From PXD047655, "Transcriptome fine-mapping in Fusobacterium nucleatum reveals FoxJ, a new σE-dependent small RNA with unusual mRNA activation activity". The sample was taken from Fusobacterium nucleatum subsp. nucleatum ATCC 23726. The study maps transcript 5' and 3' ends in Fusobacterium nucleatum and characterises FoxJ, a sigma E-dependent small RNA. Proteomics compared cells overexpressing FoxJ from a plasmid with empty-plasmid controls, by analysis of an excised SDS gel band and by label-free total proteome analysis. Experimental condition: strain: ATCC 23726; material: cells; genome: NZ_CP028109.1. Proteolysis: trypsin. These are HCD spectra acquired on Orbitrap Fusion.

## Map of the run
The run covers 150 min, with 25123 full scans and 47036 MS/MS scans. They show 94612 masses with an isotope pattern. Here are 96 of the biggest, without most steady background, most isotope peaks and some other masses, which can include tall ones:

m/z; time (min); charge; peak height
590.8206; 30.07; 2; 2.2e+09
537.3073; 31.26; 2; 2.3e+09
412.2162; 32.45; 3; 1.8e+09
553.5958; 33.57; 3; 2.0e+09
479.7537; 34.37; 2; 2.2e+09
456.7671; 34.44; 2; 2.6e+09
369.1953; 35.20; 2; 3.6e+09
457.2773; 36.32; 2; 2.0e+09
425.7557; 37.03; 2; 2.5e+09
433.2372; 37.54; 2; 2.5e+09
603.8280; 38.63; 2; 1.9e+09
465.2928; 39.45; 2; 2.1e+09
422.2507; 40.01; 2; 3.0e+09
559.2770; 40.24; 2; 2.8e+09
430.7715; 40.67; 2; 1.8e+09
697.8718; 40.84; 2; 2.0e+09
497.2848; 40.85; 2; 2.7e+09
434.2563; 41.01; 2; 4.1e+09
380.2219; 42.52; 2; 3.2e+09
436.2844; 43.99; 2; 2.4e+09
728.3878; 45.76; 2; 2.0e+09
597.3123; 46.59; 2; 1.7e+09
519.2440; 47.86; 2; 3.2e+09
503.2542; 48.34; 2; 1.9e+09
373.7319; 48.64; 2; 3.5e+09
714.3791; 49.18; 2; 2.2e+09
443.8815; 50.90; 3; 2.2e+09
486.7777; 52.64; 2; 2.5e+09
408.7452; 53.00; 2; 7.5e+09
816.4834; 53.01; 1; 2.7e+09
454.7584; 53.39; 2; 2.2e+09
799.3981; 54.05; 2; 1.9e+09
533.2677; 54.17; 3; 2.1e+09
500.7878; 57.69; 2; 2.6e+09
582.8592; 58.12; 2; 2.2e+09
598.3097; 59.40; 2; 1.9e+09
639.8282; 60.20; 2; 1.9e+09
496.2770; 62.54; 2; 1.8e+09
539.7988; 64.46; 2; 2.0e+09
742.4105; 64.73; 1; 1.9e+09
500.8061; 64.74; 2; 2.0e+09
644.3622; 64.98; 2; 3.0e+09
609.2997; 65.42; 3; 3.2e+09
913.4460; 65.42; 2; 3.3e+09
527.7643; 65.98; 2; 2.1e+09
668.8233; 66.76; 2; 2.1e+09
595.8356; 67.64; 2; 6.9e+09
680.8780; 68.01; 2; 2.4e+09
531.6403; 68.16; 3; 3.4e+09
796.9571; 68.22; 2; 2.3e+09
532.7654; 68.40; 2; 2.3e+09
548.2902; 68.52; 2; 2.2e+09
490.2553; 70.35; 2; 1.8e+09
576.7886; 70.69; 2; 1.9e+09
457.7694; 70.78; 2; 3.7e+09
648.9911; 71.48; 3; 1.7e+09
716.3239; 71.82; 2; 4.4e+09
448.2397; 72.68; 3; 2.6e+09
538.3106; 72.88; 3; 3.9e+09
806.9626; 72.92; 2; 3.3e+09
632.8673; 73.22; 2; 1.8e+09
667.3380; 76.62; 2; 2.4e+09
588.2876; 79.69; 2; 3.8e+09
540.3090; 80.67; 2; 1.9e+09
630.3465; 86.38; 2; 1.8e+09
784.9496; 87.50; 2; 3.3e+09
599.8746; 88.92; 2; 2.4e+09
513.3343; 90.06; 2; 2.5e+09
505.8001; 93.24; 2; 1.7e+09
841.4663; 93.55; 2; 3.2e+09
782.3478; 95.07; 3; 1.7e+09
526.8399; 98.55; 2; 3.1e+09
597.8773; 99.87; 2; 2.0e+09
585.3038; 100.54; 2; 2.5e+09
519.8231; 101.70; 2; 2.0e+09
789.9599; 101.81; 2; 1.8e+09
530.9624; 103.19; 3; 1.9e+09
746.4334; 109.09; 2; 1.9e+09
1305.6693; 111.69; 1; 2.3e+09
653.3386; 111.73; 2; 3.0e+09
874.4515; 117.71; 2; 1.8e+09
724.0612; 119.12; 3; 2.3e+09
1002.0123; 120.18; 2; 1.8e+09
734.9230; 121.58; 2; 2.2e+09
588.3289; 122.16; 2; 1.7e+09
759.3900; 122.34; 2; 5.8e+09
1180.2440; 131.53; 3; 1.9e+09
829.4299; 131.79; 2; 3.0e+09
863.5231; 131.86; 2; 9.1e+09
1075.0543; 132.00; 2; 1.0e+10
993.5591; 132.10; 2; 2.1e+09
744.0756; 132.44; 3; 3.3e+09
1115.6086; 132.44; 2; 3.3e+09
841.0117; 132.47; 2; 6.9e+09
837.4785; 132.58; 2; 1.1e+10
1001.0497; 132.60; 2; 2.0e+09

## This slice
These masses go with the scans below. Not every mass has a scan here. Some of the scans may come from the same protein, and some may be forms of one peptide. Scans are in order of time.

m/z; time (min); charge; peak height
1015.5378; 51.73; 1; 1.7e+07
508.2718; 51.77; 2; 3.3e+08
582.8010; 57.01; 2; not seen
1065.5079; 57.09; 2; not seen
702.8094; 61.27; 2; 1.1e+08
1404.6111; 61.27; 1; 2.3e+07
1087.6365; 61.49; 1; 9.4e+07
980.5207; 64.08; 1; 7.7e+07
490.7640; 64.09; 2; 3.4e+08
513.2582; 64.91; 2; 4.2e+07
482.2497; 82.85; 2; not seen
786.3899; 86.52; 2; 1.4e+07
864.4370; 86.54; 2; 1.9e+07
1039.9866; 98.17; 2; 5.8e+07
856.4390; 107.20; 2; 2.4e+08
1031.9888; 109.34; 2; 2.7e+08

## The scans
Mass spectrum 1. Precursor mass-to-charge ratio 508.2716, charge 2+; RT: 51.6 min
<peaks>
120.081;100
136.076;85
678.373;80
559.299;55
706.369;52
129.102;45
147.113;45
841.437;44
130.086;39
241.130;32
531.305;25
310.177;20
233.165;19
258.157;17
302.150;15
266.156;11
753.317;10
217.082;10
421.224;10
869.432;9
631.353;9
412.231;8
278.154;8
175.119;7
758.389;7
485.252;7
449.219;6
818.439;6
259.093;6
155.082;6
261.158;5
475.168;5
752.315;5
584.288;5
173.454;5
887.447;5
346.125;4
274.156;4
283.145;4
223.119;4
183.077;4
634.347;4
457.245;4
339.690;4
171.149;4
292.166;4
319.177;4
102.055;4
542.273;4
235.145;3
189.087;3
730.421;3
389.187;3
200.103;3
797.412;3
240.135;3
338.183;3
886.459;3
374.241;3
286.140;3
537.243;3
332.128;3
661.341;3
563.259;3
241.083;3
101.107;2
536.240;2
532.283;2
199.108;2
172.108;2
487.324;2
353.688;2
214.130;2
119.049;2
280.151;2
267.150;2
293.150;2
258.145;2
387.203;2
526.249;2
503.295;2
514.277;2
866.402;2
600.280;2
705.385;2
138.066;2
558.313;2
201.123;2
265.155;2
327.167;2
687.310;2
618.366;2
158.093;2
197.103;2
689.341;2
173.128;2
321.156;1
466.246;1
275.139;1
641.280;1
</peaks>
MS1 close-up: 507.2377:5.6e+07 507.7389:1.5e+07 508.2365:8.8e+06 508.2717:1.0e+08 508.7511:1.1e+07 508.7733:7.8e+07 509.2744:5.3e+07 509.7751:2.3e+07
Possible sequences: {"TRPGFFYK": "almost certain, 99%"}
Protein: DUF2846 domain-containing protein (HMPREF0397_0730, D5RBZ5)
Marked peaks: 120.081 F immonium, 136.076 Y immonium, 678.373 a6, 559.299 b5, 706.369 b6, 129.102 y1-18, 147.113 y1, 841.437 a7, 130.086 y1-17, 241.130 b2-17, 531.305 a5, 310.177 y2, 258.157 b2, 302.150 int(PGF), 869.432 b7, 412.231 b4, 758.389 y6, 449.219 int(PGFF), 155.082 int(PG), 457.245 y3, 292.166 y2-18, 542.273 b5-17, 338.183 b3-17, 661.341 y5, 101.107 K immonium, 353.688 b6(2+), 280.151 b5(2+), 293.150 y2-17, 689.341 b6-17

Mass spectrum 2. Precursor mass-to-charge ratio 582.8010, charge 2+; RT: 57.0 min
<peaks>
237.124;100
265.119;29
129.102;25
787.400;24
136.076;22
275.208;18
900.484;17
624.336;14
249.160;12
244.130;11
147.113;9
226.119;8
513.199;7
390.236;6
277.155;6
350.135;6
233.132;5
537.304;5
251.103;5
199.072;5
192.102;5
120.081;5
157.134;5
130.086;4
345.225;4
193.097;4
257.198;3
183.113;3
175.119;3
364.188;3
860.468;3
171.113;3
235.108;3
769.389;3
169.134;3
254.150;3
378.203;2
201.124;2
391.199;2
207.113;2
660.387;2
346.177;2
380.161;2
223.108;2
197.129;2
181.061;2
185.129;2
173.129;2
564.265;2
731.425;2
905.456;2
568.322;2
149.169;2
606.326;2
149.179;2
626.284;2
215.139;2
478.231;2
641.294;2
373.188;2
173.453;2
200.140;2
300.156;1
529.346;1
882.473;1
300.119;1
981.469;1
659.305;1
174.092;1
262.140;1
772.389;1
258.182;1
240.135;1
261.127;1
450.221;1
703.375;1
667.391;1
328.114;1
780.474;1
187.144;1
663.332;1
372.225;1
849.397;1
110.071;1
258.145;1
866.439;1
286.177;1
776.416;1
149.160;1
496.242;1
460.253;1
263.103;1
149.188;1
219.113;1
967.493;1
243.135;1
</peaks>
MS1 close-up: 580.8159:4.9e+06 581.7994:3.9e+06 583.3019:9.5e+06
Possible sequences: {"TYIYSFDKK": "almost certain, 99%"}
Protein: DUF2846 domain-containing protein (HMPREF0397_0730, D5RBZ5)
Marked peaks: 237.124 a2, 265.119 b2, 129.102 y1-18, 787.400 y6, 136.076 Y immonium, 275.208 y2, 900.484 y7, 624.336 y5, 249.160 int(YI-28), 244.130 int(DK), 147.113 y1, 513.199 int(YSFD), 390.236 y3, 277.155 int(YI), 350.135 int(SFD), 537.304 y4, 251.103 int(YS), 120.081 F immonium, 130.086 y1-17, 257.198 y2-18, 364.188 int(IYS), 235.108 int(SF), 769.389 y6-18, 378.203 b3, 391.199 int(FDK), 207.113 int(SF-28), 346.177 int(IYS-18), 223.108 int(YS-28), 606.326 y5-18, 478.231 int(SFDK), 882.473 y7-18, 258.182 y2-17, 372.225 y3-18, 263.103 int(FD)

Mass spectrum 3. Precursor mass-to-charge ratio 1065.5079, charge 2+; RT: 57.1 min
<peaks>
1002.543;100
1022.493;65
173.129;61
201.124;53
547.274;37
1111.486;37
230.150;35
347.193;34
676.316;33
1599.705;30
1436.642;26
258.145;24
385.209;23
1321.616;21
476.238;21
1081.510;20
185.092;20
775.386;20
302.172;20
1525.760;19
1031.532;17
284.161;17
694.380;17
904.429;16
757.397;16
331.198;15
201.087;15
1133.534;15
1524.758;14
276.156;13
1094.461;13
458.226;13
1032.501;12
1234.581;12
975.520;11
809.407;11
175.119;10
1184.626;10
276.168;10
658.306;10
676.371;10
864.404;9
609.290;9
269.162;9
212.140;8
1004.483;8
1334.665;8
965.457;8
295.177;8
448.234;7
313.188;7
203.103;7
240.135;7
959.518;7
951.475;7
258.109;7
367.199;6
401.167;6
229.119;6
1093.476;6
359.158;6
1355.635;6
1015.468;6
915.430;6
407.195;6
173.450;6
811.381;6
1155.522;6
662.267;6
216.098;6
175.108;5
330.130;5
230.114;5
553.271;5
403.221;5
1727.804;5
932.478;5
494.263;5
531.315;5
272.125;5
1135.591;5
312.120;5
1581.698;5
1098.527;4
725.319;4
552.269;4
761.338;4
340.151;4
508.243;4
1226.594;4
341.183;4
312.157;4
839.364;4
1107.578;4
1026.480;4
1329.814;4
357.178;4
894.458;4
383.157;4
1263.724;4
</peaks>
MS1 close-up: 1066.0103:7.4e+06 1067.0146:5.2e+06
Possible sequences: {"TVTTKYDSTTQEVEAEAEK": "almost certain, 99%"}
Protein: DUF2846 domain-containing protein (HMPREF0397_0730, D5RBZ5)
Marked peaks: 173.129 a2, 201.124 b2, 547.274 y5, 230.150 int(TK), 347.193 y3, 676.316 y6, 1599.705 y14, 1436.642 y13, 258.145 y2-18, 385.209 b4-18, 1321.616 y12, 476.238 y4, 1081.510 b10-17, 185.092 int(TT-18), 775.386 y7, 302.172 b3, 284.161 b3-18, 694.380 b6, 904.429 y8, 331.198 int(TTK), 201.087 int(EA), 1133.534 y10, 276.156 y2, 458.226 y4-18, 1234.581 y11, 809.407 b7, 658.306 y6-18, 676.371 b6-18, 864.404 y15(2+), 212.140 int(TK-18), 965.457 y17(2+), 313.188 int(TTK-18), 203.103 int(TT), 258.109 int(QE), 401.167 int(EAEA), 229.119 int(EV), 359.158 int(TQE), 1355.635 b12, 1015.468 y9-17, 407.195 int(KYD), 175.108 int(TT-28), 330.130 int(EAE), 230.114 int(TQ), 403.221 b4, 1727.804 y15, 494.263 int(TTKY), 531.315 b5, 272.125 int(AEA), 312.120 int(EAE-18), 1581.698 y14-18, 1098.527 b10, 508.243 int(TKYD), 1226.594 b11, 357.178 int(QEV)

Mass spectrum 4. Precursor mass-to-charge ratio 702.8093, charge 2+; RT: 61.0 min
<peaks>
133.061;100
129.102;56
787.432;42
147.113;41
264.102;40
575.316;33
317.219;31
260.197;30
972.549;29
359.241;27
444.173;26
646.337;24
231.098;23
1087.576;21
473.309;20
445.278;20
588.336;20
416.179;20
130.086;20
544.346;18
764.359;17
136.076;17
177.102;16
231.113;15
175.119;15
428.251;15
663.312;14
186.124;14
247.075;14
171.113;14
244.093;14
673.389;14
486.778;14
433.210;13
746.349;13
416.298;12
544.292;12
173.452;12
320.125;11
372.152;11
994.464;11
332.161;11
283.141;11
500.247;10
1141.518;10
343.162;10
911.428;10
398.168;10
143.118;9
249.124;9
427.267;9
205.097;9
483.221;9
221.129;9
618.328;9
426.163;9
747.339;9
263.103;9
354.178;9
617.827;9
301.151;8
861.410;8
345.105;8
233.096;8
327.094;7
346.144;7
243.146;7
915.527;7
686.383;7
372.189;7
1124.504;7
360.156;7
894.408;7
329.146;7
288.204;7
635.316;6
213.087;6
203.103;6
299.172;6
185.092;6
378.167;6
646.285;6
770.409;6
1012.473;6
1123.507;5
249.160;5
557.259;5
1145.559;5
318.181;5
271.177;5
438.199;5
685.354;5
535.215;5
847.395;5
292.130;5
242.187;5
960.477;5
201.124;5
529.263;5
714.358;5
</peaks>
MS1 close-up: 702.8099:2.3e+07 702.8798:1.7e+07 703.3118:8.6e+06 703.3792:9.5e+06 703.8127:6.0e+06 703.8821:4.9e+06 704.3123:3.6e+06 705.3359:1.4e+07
Possible sequences: {"KNEQYTFTEMN": "almost certain, 99%"}
Protein: DUF2846 domain-containing protein (HMPREF0397_0730, D5RBZ5)
Marked peaks: 133.061 y1, 264.102 y2, 764.359 b6, 136.076 Y immonium, 663.312 b5, 247.075 y2-17, 746.349 b6-18, 372.152 int(NEQ), 994.464 b8-18, 332.161 b5(2+), 500.247 b4, 1141.518 b9, 911.428 b7, 483.221 b4-17, 747.339 b6-17, 354.178 b3-18, 243.146 b2, 372.189 b3, 1124.504 b9-18 iso1, 360.156 int(FTE-18), 894.408 b7-17, 635.316 a5, 378.167 int(FTE), 646.285 b5-17, 1012.473 b8, 1123.507 b9-18, 535.215 int(NEQY)
Probable second peptide in the scan: LGFDGKNEVQGLK/2 at m/z 702.88, with 147.113 y1, 171.113 b2, 260.197 y2, 317.219 y3, 318.181 b3, 433.210 b4, 445.278 y4, 544.346 y5, 618.328 b6, 673.389 y6, 787.432 y7, 861.410 b8, 915.527 y8, 960.477 b9, 972.549 y9, 1087.576 y10, 1145.559 b11

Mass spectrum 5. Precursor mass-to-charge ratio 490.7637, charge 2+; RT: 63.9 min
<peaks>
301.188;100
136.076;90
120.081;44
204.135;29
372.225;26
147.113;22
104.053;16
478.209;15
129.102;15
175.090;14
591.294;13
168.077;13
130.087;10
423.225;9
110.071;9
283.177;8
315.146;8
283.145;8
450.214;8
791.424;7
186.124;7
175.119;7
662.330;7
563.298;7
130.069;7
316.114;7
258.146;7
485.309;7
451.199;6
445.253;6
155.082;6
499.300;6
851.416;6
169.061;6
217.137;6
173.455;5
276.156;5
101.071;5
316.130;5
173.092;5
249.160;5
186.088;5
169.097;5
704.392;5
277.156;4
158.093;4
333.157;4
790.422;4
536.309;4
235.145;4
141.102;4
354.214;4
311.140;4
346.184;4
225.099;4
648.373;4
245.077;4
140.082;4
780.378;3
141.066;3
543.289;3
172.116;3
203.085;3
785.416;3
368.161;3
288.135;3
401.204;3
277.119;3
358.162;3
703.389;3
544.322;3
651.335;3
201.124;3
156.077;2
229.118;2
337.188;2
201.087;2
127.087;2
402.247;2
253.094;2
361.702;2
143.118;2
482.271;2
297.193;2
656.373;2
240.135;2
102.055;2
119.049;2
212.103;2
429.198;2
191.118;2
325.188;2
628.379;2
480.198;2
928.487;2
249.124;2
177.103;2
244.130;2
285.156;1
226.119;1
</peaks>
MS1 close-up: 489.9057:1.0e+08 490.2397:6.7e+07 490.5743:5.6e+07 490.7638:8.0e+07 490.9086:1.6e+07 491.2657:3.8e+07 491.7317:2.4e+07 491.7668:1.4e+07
Possible sequences: {"QGFYLAPGK": "almost certain, 99%"}
Protein: DUF2846 domain-containing protein (HMPREF0397_0730, D5RBZ5)
Marked peaks: 301.188 y3, 136.076 Y immonium, 120.081 F immonium, 204.135 y2, 372.225 y4, 147.113 y1, 478.209 b4-18, 129.102 y1-18, 591.294 b5-18, 168.077 b2-18, 130.087 y1-17, 283.177 y3-18, 315.146 b3-18, 283.145 int(FY-28), 186.124 y2-18, 662.330 b6-18, 485.309 y5, 155.082 int(PG), 169.061 b2-17, 101.071 a1, 316.130 b3-17, 249.160 int(YL-28), 186.088 b2, 169.097 int(AP), 277.156 int(YL), 158.093 a2, 333.157 b3, 141.102 int(AP-28), 354.214 y4-18, 311.140 int(FY), 648.373 y6, 368.161 int(GFY), 127.087 int(PG-28), 226.119 int(APG)
Probable second peptide in the scan: MAEDIFEK/2 at m/z 491.73, with 203.085 b2, 276.156 y2, 423.225 y3, 536.309 y4, 651.335 y5, 780.378 y6, 851.416 y7

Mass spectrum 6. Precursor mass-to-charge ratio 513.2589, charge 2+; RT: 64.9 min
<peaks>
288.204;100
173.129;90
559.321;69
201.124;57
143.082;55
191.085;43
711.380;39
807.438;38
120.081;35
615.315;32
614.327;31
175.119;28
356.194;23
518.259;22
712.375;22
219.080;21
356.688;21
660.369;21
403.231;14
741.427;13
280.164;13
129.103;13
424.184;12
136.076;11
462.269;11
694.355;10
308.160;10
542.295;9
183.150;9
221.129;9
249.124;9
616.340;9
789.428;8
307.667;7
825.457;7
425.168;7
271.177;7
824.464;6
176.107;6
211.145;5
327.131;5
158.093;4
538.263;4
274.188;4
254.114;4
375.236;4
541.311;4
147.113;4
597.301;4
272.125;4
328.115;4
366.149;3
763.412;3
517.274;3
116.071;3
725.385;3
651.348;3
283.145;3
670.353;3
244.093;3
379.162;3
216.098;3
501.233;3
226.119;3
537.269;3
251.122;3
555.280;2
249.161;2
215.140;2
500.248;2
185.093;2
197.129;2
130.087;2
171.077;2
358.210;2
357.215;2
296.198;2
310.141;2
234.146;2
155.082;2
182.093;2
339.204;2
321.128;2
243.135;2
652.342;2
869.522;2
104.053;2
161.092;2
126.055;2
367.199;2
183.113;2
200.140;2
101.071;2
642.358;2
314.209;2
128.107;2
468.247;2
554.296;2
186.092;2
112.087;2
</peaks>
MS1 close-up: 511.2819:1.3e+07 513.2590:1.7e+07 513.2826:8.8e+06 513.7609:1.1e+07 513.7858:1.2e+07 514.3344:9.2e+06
Possible sequences: {"SMFTPSSIR": "almost certain, 99%"}
Protein: DUF2846 domain-containing protein (HMPREF0397_0730, D5RBZ5)
Marked peaks: 288.204 y2, 559.321 y5, 191.085 a2, 807.438 y7, 120.081 F immonium, 175.119 y1, 219.080 b2, 660.369 y6, 280.164 y5(2+), 462.269 y4, 542.295 y5-17, 789.428 y7-18, 271.177 y2-17, 158.093 y1-17, 254.114 int(PSS-18), 375.236 y3, 541.311 y5-18, 272.125 int(PSS), 366.149 b3, 358.210 y3-17, 104.053 M immonium, 642.358 y6-18, 112.087 R-17 immonium

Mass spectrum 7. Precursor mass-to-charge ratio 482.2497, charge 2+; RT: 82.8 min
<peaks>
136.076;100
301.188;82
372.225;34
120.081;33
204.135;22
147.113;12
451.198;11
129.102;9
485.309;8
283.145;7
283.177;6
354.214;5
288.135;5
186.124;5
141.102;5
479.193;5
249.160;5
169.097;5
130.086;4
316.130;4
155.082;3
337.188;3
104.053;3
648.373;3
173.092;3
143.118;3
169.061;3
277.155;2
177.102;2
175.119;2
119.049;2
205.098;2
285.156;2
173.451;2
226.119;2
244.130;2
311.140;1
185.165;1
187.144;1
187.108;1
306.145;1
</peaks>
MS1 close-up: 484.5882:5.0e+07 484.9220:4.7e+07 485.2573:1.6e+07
Against scan 5, this peptide measures about 17.03 Da lighter. Recurring here: that scan's y1, y2, y3, y4, y5 and y6. Moved by the same mass: scan 5's b2 to 169.061, b3 to 316.130.
Possible sequences: {"[Gln->pyro-Glu]-QGFYLAPGK": "almost certain, 99%"}
Protein: DUF2846 domain-containing protein (HMPREF0397_0730, D5RBZ5)
Marked peaks: 136.076 Y immonium, 301.188 y3, 372.225 y4, 120.081 F immonium, 204.135 y2, 147.113 y1, 451.198 a4, 129.102 y1-18, 485.309 y5, 283.145 int(FY-28), 283.177 y3-18, 354.214 y4-18, 288.135 a3, 186.124 y2-18, 141.102 int(AP-28), 479.193 b4, 249.160 int(YL-28), 169.097 int(AP), 130.086 y1-17, 316.130 b3, 155.082 int(PG), 648.373 y6, 169.061 b2, 277.155 int(YL), 177.102 int(GF-28), 205.098 int(GF), 226.119 int(APG), 311.140 int(FY), 187.108 y2-17

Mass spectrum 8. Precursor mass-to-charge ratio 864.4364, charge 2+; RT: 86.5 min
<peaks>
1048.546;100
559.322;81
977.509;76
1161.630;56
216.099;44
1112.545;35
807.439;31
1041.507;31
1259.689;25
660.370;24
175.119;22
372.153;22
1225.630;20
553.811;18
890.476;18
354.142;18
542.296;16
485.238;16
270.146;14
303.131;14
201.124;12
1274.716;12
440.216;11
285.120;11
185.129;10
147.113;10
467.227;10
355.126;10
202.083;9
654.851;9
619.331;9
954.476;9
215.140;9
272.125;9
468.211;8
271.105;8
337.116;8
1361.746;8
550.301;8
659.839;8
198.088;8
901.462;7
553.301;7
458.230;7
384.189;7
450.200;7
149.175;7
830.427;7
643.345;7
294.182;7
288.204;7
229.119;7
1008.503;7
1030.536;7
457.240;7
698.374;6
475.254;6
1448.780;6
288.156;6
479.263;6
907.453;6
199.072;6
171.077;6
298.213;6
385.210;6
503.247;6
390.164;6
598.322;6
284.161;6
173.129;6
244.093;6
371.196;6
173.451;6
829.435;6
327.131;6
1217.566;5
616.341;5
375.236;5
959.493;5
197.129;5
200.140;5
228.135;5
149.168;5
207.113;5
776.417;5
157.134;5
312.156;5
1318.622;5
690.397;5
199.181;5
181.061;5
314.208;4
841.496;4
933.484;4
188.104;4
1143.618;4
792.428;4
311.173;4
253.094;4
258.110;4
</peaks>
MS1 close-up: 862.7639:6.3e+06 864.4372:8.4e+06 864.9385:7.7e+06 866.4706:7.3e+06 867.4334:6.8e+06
Compared with scan 6, the neutral mass is about 702.36 Da heavier. Shared peaks include scan 6's y1, y2, y3, y5, y6 and y7.
Possible sequences: {"TNSSLLASM[Oxidation]FTPSSIR": "almost certain, 99%"}
Protein: DUF2846 domain-containing protein (HMPREF0397_0730, D5RBZ5)
Marked peaks: 1048.546 y10-64, 559.322 y5, 977.509 y9-64, 1161.630 y11-64, 216.099 b2, 1112.545 y10, 807.439 y7, 1041.507 y9, 660.370 y6, 175.119 y1, 372.153 b4-18, 1225.630 y11, 890.476 y8-64, 542.296 y5-17, 485.238 b5-18, 270.146 int(SSL-18), 303.131 b3, 1274.716 y12-64, 285.120 b3-18, 954.476 y8, 272.125 int(PSS), 1361.746 y13-64, 198.088 b2-18, 643.345 y6-17, 288.204 y2, 475.254 a5, 1448.780 y14-64, 288.156 int(SSL), 199.072 b2-17, 298.213 int(LLA), 385.210 int(PSSI), 503.247 b5, 390.164 b4, 598.322 b6-18, 375.236 y3, 314.208 int(SLL), 188.104 a2

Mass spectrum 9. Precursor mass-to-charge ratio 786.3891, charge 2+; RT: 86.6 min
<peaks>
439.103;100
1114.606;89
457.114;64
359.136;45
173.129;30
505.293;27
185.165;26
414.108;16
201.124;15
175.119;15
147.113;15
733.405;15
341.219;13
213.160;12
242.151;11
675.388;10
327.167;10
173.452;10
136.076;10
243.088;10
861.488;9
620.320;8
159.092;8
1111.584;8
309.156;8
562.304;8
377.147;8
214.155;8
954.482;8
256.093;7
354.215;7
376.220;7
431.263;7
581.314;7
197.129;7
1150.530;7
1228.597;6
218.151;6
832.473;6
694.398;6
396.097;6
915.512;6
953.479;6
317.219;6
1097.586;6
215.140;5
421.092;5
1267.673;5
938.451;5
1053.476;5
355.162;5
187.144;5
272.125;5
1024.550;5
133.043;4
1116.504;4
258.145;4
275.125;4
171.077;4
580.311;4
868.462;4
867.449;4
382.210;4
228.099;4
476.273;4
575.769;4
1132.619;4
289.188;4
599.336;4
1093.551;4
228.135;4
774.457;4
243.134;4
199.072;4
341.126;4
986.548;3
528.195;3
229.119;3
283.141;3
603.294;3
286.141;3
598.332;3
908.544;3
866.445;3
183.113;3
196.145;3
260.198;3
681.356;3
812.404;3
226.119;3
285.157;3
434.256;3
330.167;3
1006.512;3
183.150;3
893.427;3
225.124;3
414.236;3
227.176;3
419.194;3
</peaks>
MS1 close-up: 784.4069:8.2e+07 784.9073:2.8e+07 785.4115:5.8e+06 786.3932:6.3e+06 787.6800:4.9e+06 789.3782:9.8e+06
Possible sequences: none found

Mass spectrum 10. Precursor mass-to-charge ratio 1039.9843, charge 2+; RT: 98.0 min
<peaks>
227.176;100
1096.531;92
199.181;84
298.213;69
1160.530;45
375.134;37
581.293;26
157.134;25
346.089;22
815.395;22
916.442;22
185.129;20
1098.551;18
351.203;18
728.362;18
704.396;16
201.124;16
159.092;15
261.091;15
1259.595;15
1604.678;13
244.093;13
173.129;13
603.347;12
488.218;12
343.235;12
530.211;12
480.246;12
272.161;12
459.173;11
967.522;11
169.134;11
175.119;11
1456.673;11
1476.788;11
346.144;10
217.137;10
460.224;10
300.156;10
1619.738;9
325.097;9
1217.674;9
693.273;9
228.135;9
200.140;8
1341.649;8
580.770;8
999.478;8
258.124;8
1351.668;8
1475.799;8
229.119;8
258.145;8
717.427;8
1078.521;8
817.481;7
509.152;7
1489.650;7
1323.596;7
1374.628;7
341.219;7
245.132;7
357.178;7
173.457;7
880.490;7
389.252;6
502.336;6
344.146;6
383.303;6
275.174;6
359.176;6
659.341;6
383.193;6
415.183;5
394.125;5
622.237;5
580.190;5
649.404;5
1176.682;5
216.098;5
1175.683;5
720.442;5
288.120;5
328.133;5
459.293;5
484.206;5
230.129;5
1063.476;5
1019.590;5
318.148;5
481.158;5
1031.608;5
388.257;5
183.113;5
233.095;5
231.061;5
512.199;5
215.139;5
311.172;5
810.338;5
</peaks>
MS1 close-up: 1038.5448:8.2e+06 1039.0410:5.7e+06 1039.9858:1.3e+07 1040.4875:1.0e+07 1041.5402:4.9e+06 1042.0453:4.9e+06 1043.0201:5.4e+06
Possible sequences: {"LIAIDDDYPM[Oxidation]TSFTEGFK": "almost certain, 99%"}
Protein: DUF2846 domain-containing protein (HMPREF0397_0730, D5RBZ5)
Marked peaks: 227.176 b2, 1096.531 y10-64, 199.181 a2, 298.213 b3, 1160.530 y10, 581.293 y5, 346.089 int(DDD), 815.395 y7, 916.442 y8, 351.203 y3, 728.362 y6, 1259.595 y11-64, 1604.678 y14-64, 480.246 y4, 459.173 int(IDDD), 346.144 int(PM[Oxidation]T), 300.156 int(AID), 580.770 y10(2+), 999.478 y9-64, 509.152 int(DDDY), 1489.650 y13-64, 1323.596 y11, 1374.628 y12-64, 344.146 int(IDD), 415.183 int(AIDD), 394.125 int(DDY), 288.120 int(TEG), 328.133 int(PM[Oxidation]T-18), 1063.476 y9
Probable second peptide in the scan: TVAWYDNEMSYTSQLIR/2 at m/z 1038.99, with 175.119 y1, 201.124 b2, 272.161 b3, 717.427 y6, 880.490 y7, 967.522 y8, 1341.649 y11, 1456.673 y12, 1619.738 y13

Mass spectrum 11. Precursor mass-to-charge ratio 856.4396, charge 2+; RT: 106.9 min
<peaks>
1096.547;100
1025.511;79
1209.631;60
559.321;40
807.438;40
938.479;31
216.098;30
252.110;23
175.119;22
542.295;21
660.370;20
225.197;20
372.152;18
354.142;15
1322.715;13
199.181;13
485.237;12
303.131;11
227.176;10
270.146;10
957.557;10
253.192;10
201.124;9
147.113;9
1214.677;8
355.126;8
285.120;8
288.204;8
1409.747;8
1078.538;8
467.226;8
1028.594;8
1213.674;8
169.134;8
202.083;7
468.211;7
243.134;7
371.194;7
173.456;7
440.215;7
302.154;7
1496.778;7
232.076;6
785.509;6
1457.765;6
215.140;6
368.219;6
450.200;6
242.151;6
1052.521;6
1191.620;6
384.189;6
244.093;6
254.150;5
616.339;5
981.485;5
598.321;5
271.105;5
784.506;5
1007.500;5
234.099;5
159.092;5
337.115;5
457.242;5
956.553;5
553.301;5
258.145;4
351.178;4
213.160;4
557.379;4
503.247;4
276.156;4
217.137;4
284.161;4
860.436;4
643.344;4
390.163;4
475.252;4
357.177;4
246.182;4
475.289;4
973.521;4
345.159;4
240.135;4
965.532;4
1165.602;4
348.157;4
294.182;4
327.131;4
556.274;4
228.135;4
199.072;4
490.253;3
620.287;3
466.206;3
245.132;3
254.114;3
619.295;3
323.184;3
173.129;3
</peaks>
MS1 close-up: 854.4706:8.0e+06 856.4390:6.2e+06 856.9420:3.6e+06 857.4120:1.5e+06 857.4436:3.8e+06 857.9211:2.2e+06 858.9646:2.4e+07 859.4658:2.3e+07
Relative to scan 8, this peptide measures about 15.99 Da lighter. Shared peaks include that scan's b3, b4, b5, y1, y2, y5, y6 and y7. Shifted by that mass: scan 8's y8 to 938.479, y9 to 1025.511, y10 to 1096.547, y11 to 1209.631.
Possible sequences: {"TNSSLLASMFTPSSIR": "almost certain, 99%"}
Protein: DUF2846 domain-containing protein (HMPREF0397_0730, D5RBZ5)
Marked peaks: 1096.547 y10, 1025.511 y9, 1209.631 y11, 559.321 y5, 807.438 y7, 938.479 y8, 216.098 b2, 175.119 y1, 542.295 y5-17, 660.370 y6, 372.152 b4-18, 1322.715 y12, 199.181 int(LL-28), 485.237 b5-18, 303.131 b3, 227.176 int(LL), 201.124 int(SL), 285.120 b3-18, 288.204 y2, 1409.747 y13, 1078.538 y10-18, 202.083 int(NS), 1496.778 y14, 1191.620 y11-18, 598.321 b6-18, 1007.500 y9-18, 503.247 b5, 643.344 y6-17, 390.163 b4, 475.252 a5, 199.072 b2-17, 173.129 int(SL-28)

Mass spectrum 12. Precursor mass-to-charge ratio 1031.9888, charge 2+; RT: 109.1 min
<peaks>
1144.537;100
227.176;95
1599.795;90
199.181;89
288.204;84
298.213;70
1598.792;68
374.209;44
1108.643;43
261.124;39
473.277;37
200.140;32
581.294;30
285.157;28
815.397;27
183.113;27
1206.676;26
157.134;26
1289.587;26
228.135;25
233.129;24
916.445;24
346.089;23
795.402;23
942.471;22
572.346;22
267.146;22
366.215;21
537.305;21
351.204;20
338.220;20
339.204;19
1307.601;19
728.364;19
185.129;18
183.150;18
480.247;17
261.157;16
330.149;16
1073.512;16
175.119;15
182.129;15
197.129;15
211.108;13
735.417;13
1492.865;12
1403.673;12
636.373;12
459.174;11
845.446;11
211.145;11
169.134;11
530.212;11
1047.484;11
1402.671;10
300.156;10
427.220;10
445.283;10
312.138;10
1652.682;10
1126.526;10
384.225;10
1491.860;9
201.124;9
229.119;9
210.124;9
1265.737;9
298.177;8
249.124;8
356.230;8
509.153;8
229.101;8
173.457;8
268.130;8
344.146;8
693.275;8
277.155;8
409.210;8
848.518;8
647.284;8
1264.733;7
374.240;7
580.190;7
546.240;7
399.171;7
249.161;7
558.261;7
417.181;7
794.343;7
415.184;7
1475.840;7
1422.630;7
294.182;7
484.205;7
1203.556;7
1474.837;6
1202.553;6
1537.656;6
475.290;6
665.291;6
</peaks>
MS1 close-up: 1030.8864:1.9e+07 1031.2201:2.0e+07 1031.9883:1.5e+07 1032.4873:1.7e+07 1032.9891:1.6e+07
Relative to scan 10, the neutral mass is about 15.99 Da lighter. Recurring here: that scan's b2, b3, y3, y4, y5, y6, y7 and y8. Shifted by that mass: scan 10's y9 to 1047.484, y10 to 1144.537, y11 to 1307.601.
Possible sequences: {"LIAIDDDYPMTSFTEGFK": "almost certain, 99%"}
Protein: DUF2846 domain-containing protein (HMPREF0397_0730, D5RBZ5)
Marked peaks: 1144.537 y10, 227.176 b2, 199.181 a2, 298.213 b3, 581.294 y5, 815.397 y7, 1289.587 y11-18, 916.445 y8, 346.089 int(DDD), 351.204 y3, 1307.601 y11, 728.364 y6, 480.247 y4, 330.149 int(PMT), 459.174 int(IDDD), 1047.484 y9, 300.156 int(AID), 312.138 int(PMT-18), 1652.682 y14, 1126.526 y10-18, 509.153 int(DDDY), 344.146 int(IDD), 277.155 y2-17, 417.181 int(PMTS), 415.184 int(AIDD), 1422.630 y12, 294.182 y2, 1537.656 y13

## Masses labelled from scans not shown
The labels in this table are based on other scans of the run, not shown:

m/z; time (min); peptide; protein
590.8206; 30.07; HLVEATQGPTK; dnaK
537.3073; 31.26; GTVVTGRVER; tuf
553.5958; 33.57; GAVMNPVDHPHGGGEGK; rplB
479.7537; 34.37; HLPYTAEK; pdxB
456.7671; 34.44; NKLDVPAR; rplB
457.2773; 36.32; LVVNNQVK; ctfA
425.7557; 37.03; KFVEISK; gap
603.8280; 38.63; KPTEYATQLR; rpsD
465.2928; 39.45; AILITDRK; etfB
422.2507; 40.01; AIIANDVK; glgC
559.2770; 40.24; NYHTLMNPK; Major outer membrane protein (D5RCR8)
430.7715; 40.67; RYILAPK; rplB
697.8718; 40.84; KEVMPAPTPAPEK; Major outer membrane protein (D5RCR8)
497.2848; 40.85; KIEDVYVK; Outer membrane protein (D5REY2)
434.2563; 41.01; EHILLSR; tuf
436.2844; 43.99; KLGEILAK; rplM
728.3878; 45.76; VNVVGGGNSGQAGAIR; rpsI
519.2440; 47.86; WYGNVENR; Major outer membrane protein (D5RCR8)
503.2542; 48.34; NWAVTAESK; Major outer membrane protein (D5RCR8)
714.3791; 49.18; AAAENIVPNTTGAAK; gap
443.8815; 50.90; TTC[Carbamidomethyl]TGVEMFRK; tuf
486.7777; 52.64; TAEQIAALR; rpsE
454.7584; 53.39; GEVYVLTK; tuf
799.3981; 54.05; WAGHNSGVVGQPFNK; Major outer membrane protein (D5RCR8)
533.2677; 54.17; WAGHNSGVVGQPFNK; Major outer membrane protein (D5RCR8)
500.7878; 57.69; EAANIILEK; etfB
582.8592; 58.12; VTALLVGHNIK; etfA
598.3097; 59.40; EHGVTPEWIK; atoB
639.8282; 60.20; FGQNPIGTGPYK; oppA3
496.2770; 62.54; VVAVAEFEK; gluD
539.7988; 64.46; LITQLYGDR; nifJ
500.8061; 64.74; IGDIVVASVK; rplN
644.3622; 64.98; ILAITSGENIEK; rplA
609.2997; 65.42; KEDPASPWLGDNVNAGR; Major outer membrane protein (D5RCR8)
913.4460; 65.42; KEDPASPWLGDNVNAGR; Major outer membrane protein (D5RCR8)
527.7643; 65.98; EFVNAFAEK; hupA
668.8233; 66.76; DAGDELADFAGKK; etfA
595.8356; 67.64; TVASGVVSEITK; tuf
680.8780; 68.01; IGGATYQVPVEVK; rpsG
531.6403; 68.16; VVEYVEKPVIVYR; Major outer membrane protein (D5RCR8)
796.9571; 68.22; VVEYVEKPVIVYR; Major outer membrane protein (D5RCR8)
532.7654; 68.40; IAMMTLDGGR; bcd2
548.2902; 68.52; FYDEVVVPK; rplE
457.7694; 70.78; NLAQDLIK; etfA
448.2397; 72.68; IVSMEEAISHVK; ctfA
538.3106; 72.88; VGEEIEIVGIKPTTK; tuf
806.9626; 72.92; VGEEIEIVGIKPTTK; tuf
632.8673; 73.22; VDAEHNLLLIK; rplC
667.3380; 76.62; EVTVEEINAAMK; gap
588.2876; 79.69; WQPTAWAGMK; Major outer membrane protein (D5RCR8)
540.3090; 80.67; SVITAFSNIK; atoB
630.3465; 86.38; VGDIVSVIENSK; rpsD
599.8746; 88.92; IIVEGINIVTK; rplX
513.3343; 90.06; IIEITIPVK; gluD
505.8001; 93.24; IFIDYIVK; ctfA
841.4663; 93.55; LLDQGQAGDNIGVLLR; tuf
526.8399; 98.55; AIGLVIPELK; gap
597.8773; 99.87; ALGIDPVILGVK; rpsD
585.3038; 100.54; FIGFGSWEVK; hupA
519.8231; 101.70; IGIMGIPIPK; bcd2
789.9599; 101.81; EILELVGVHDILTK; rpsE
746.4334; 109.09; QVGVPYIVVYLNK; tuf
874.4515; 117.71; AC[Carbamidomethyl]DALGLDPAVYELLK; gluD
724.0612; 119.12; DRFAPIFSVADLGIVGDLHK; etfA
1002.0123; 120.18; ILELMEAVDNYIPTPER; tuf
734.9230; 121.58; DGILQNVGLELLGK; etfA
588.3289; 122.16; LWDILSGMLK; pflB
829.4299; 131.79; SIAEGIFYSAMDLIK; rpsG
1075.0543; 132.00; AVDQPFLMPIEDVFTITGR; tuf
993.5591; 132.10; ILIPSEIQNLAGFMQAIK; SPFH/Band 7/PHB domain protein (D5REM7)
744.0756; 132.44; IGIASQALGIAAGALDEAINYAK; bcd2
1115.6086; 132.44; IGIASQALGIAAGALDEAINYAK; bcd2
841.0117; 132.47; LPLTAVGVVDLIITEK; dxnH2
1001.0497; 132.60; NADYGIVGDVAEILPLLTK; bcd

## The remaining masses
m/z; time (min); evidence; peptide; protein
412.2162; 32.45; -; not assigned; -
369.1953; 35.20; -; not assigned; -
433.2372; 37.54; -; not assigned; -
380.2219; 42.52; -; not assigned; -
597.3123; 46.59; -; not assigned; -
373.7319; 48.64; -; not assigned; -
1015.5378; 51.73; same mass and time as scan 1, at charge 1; TRPGFFYK; DUF2846 domain-containing protein (D5RBZ5)
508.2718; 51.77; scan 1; TRPGFFYK; DUF2846 domain-containing protein (D5RBZ5)
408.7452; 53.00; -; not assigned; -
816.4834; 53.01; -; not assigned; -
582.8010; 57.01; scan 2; TYIYSFDKK; DUF2846 domain-containing protein (D5RBZ5)
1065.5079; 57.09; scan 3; TVTTKYDSTTQEVEAEAEK; DUF2846 domain-containing protein (D5RBZ5)
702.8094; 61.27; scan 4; KNEQYTFTEMN; DUF2846 domain-containing protein (D5RBZ5)
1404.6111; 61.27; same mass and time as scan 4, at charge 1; KNEQYTFTEMN; DUF2846 domain-containing protein (D5RBZ5)
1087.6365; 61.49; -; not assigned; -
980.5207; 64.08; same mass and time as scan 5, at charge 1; QGFYLAPGK; DUF2846 domain-containing protein (D5RBZ5)
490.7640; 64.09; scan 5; QGFYLAPGK; DUF2846 domain-containing protein (D5RBZ5)
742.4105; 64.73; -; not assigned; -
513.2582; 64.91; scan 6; SMFTPSSIR; DUF2846 domain-containing protein (D5RBZ5)
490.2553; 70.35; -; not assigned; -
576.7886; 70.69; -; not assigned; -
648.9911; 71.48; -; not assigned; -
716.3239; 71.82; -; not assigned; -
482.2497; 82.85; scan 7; [Gln->pyro-Glu]-QGFYLAPGK; DUF2846 domain-containing protein (D5RBZ5)
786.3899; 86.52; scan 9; not assigned; -
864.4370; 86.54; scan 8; TNSSLLASM[Oxidation]FTPSSIR; DUF2846 domain-containing protein (D5RBZ5)
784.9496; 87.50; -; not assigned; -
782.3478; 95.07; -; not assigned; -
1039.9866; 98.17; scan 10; LIAIDDDYPM[Oxidation]TSFTEGFK; DUF2846 domain-containing protein (D5RBZ5)
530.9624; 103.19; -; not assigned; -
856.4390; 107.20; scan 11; TNSSLLASMFTPSSIR; DUF2846 domain-containing protein (D5RBZ5)
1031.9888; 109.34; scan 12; LIAIDDDYPMTSFTEGFK; DUF2846 domain-containing protein (D5RBZ5)
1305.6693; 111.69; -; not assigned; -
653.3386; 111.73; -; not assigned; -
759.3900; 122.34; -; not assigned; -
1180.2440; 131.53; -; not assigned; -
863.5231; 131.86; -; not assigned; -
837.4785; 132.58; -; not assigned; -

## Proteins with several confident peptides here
- Scans 1, 2, 3, 4, 5, 6, 7, 8, 10, 11 and 12: 8 peptides of DUF2846 domain-containing protein (HMPREF0397_0730, D5RBZ5). These scans cover residues 50-92 and 102-147 of its 147 residues.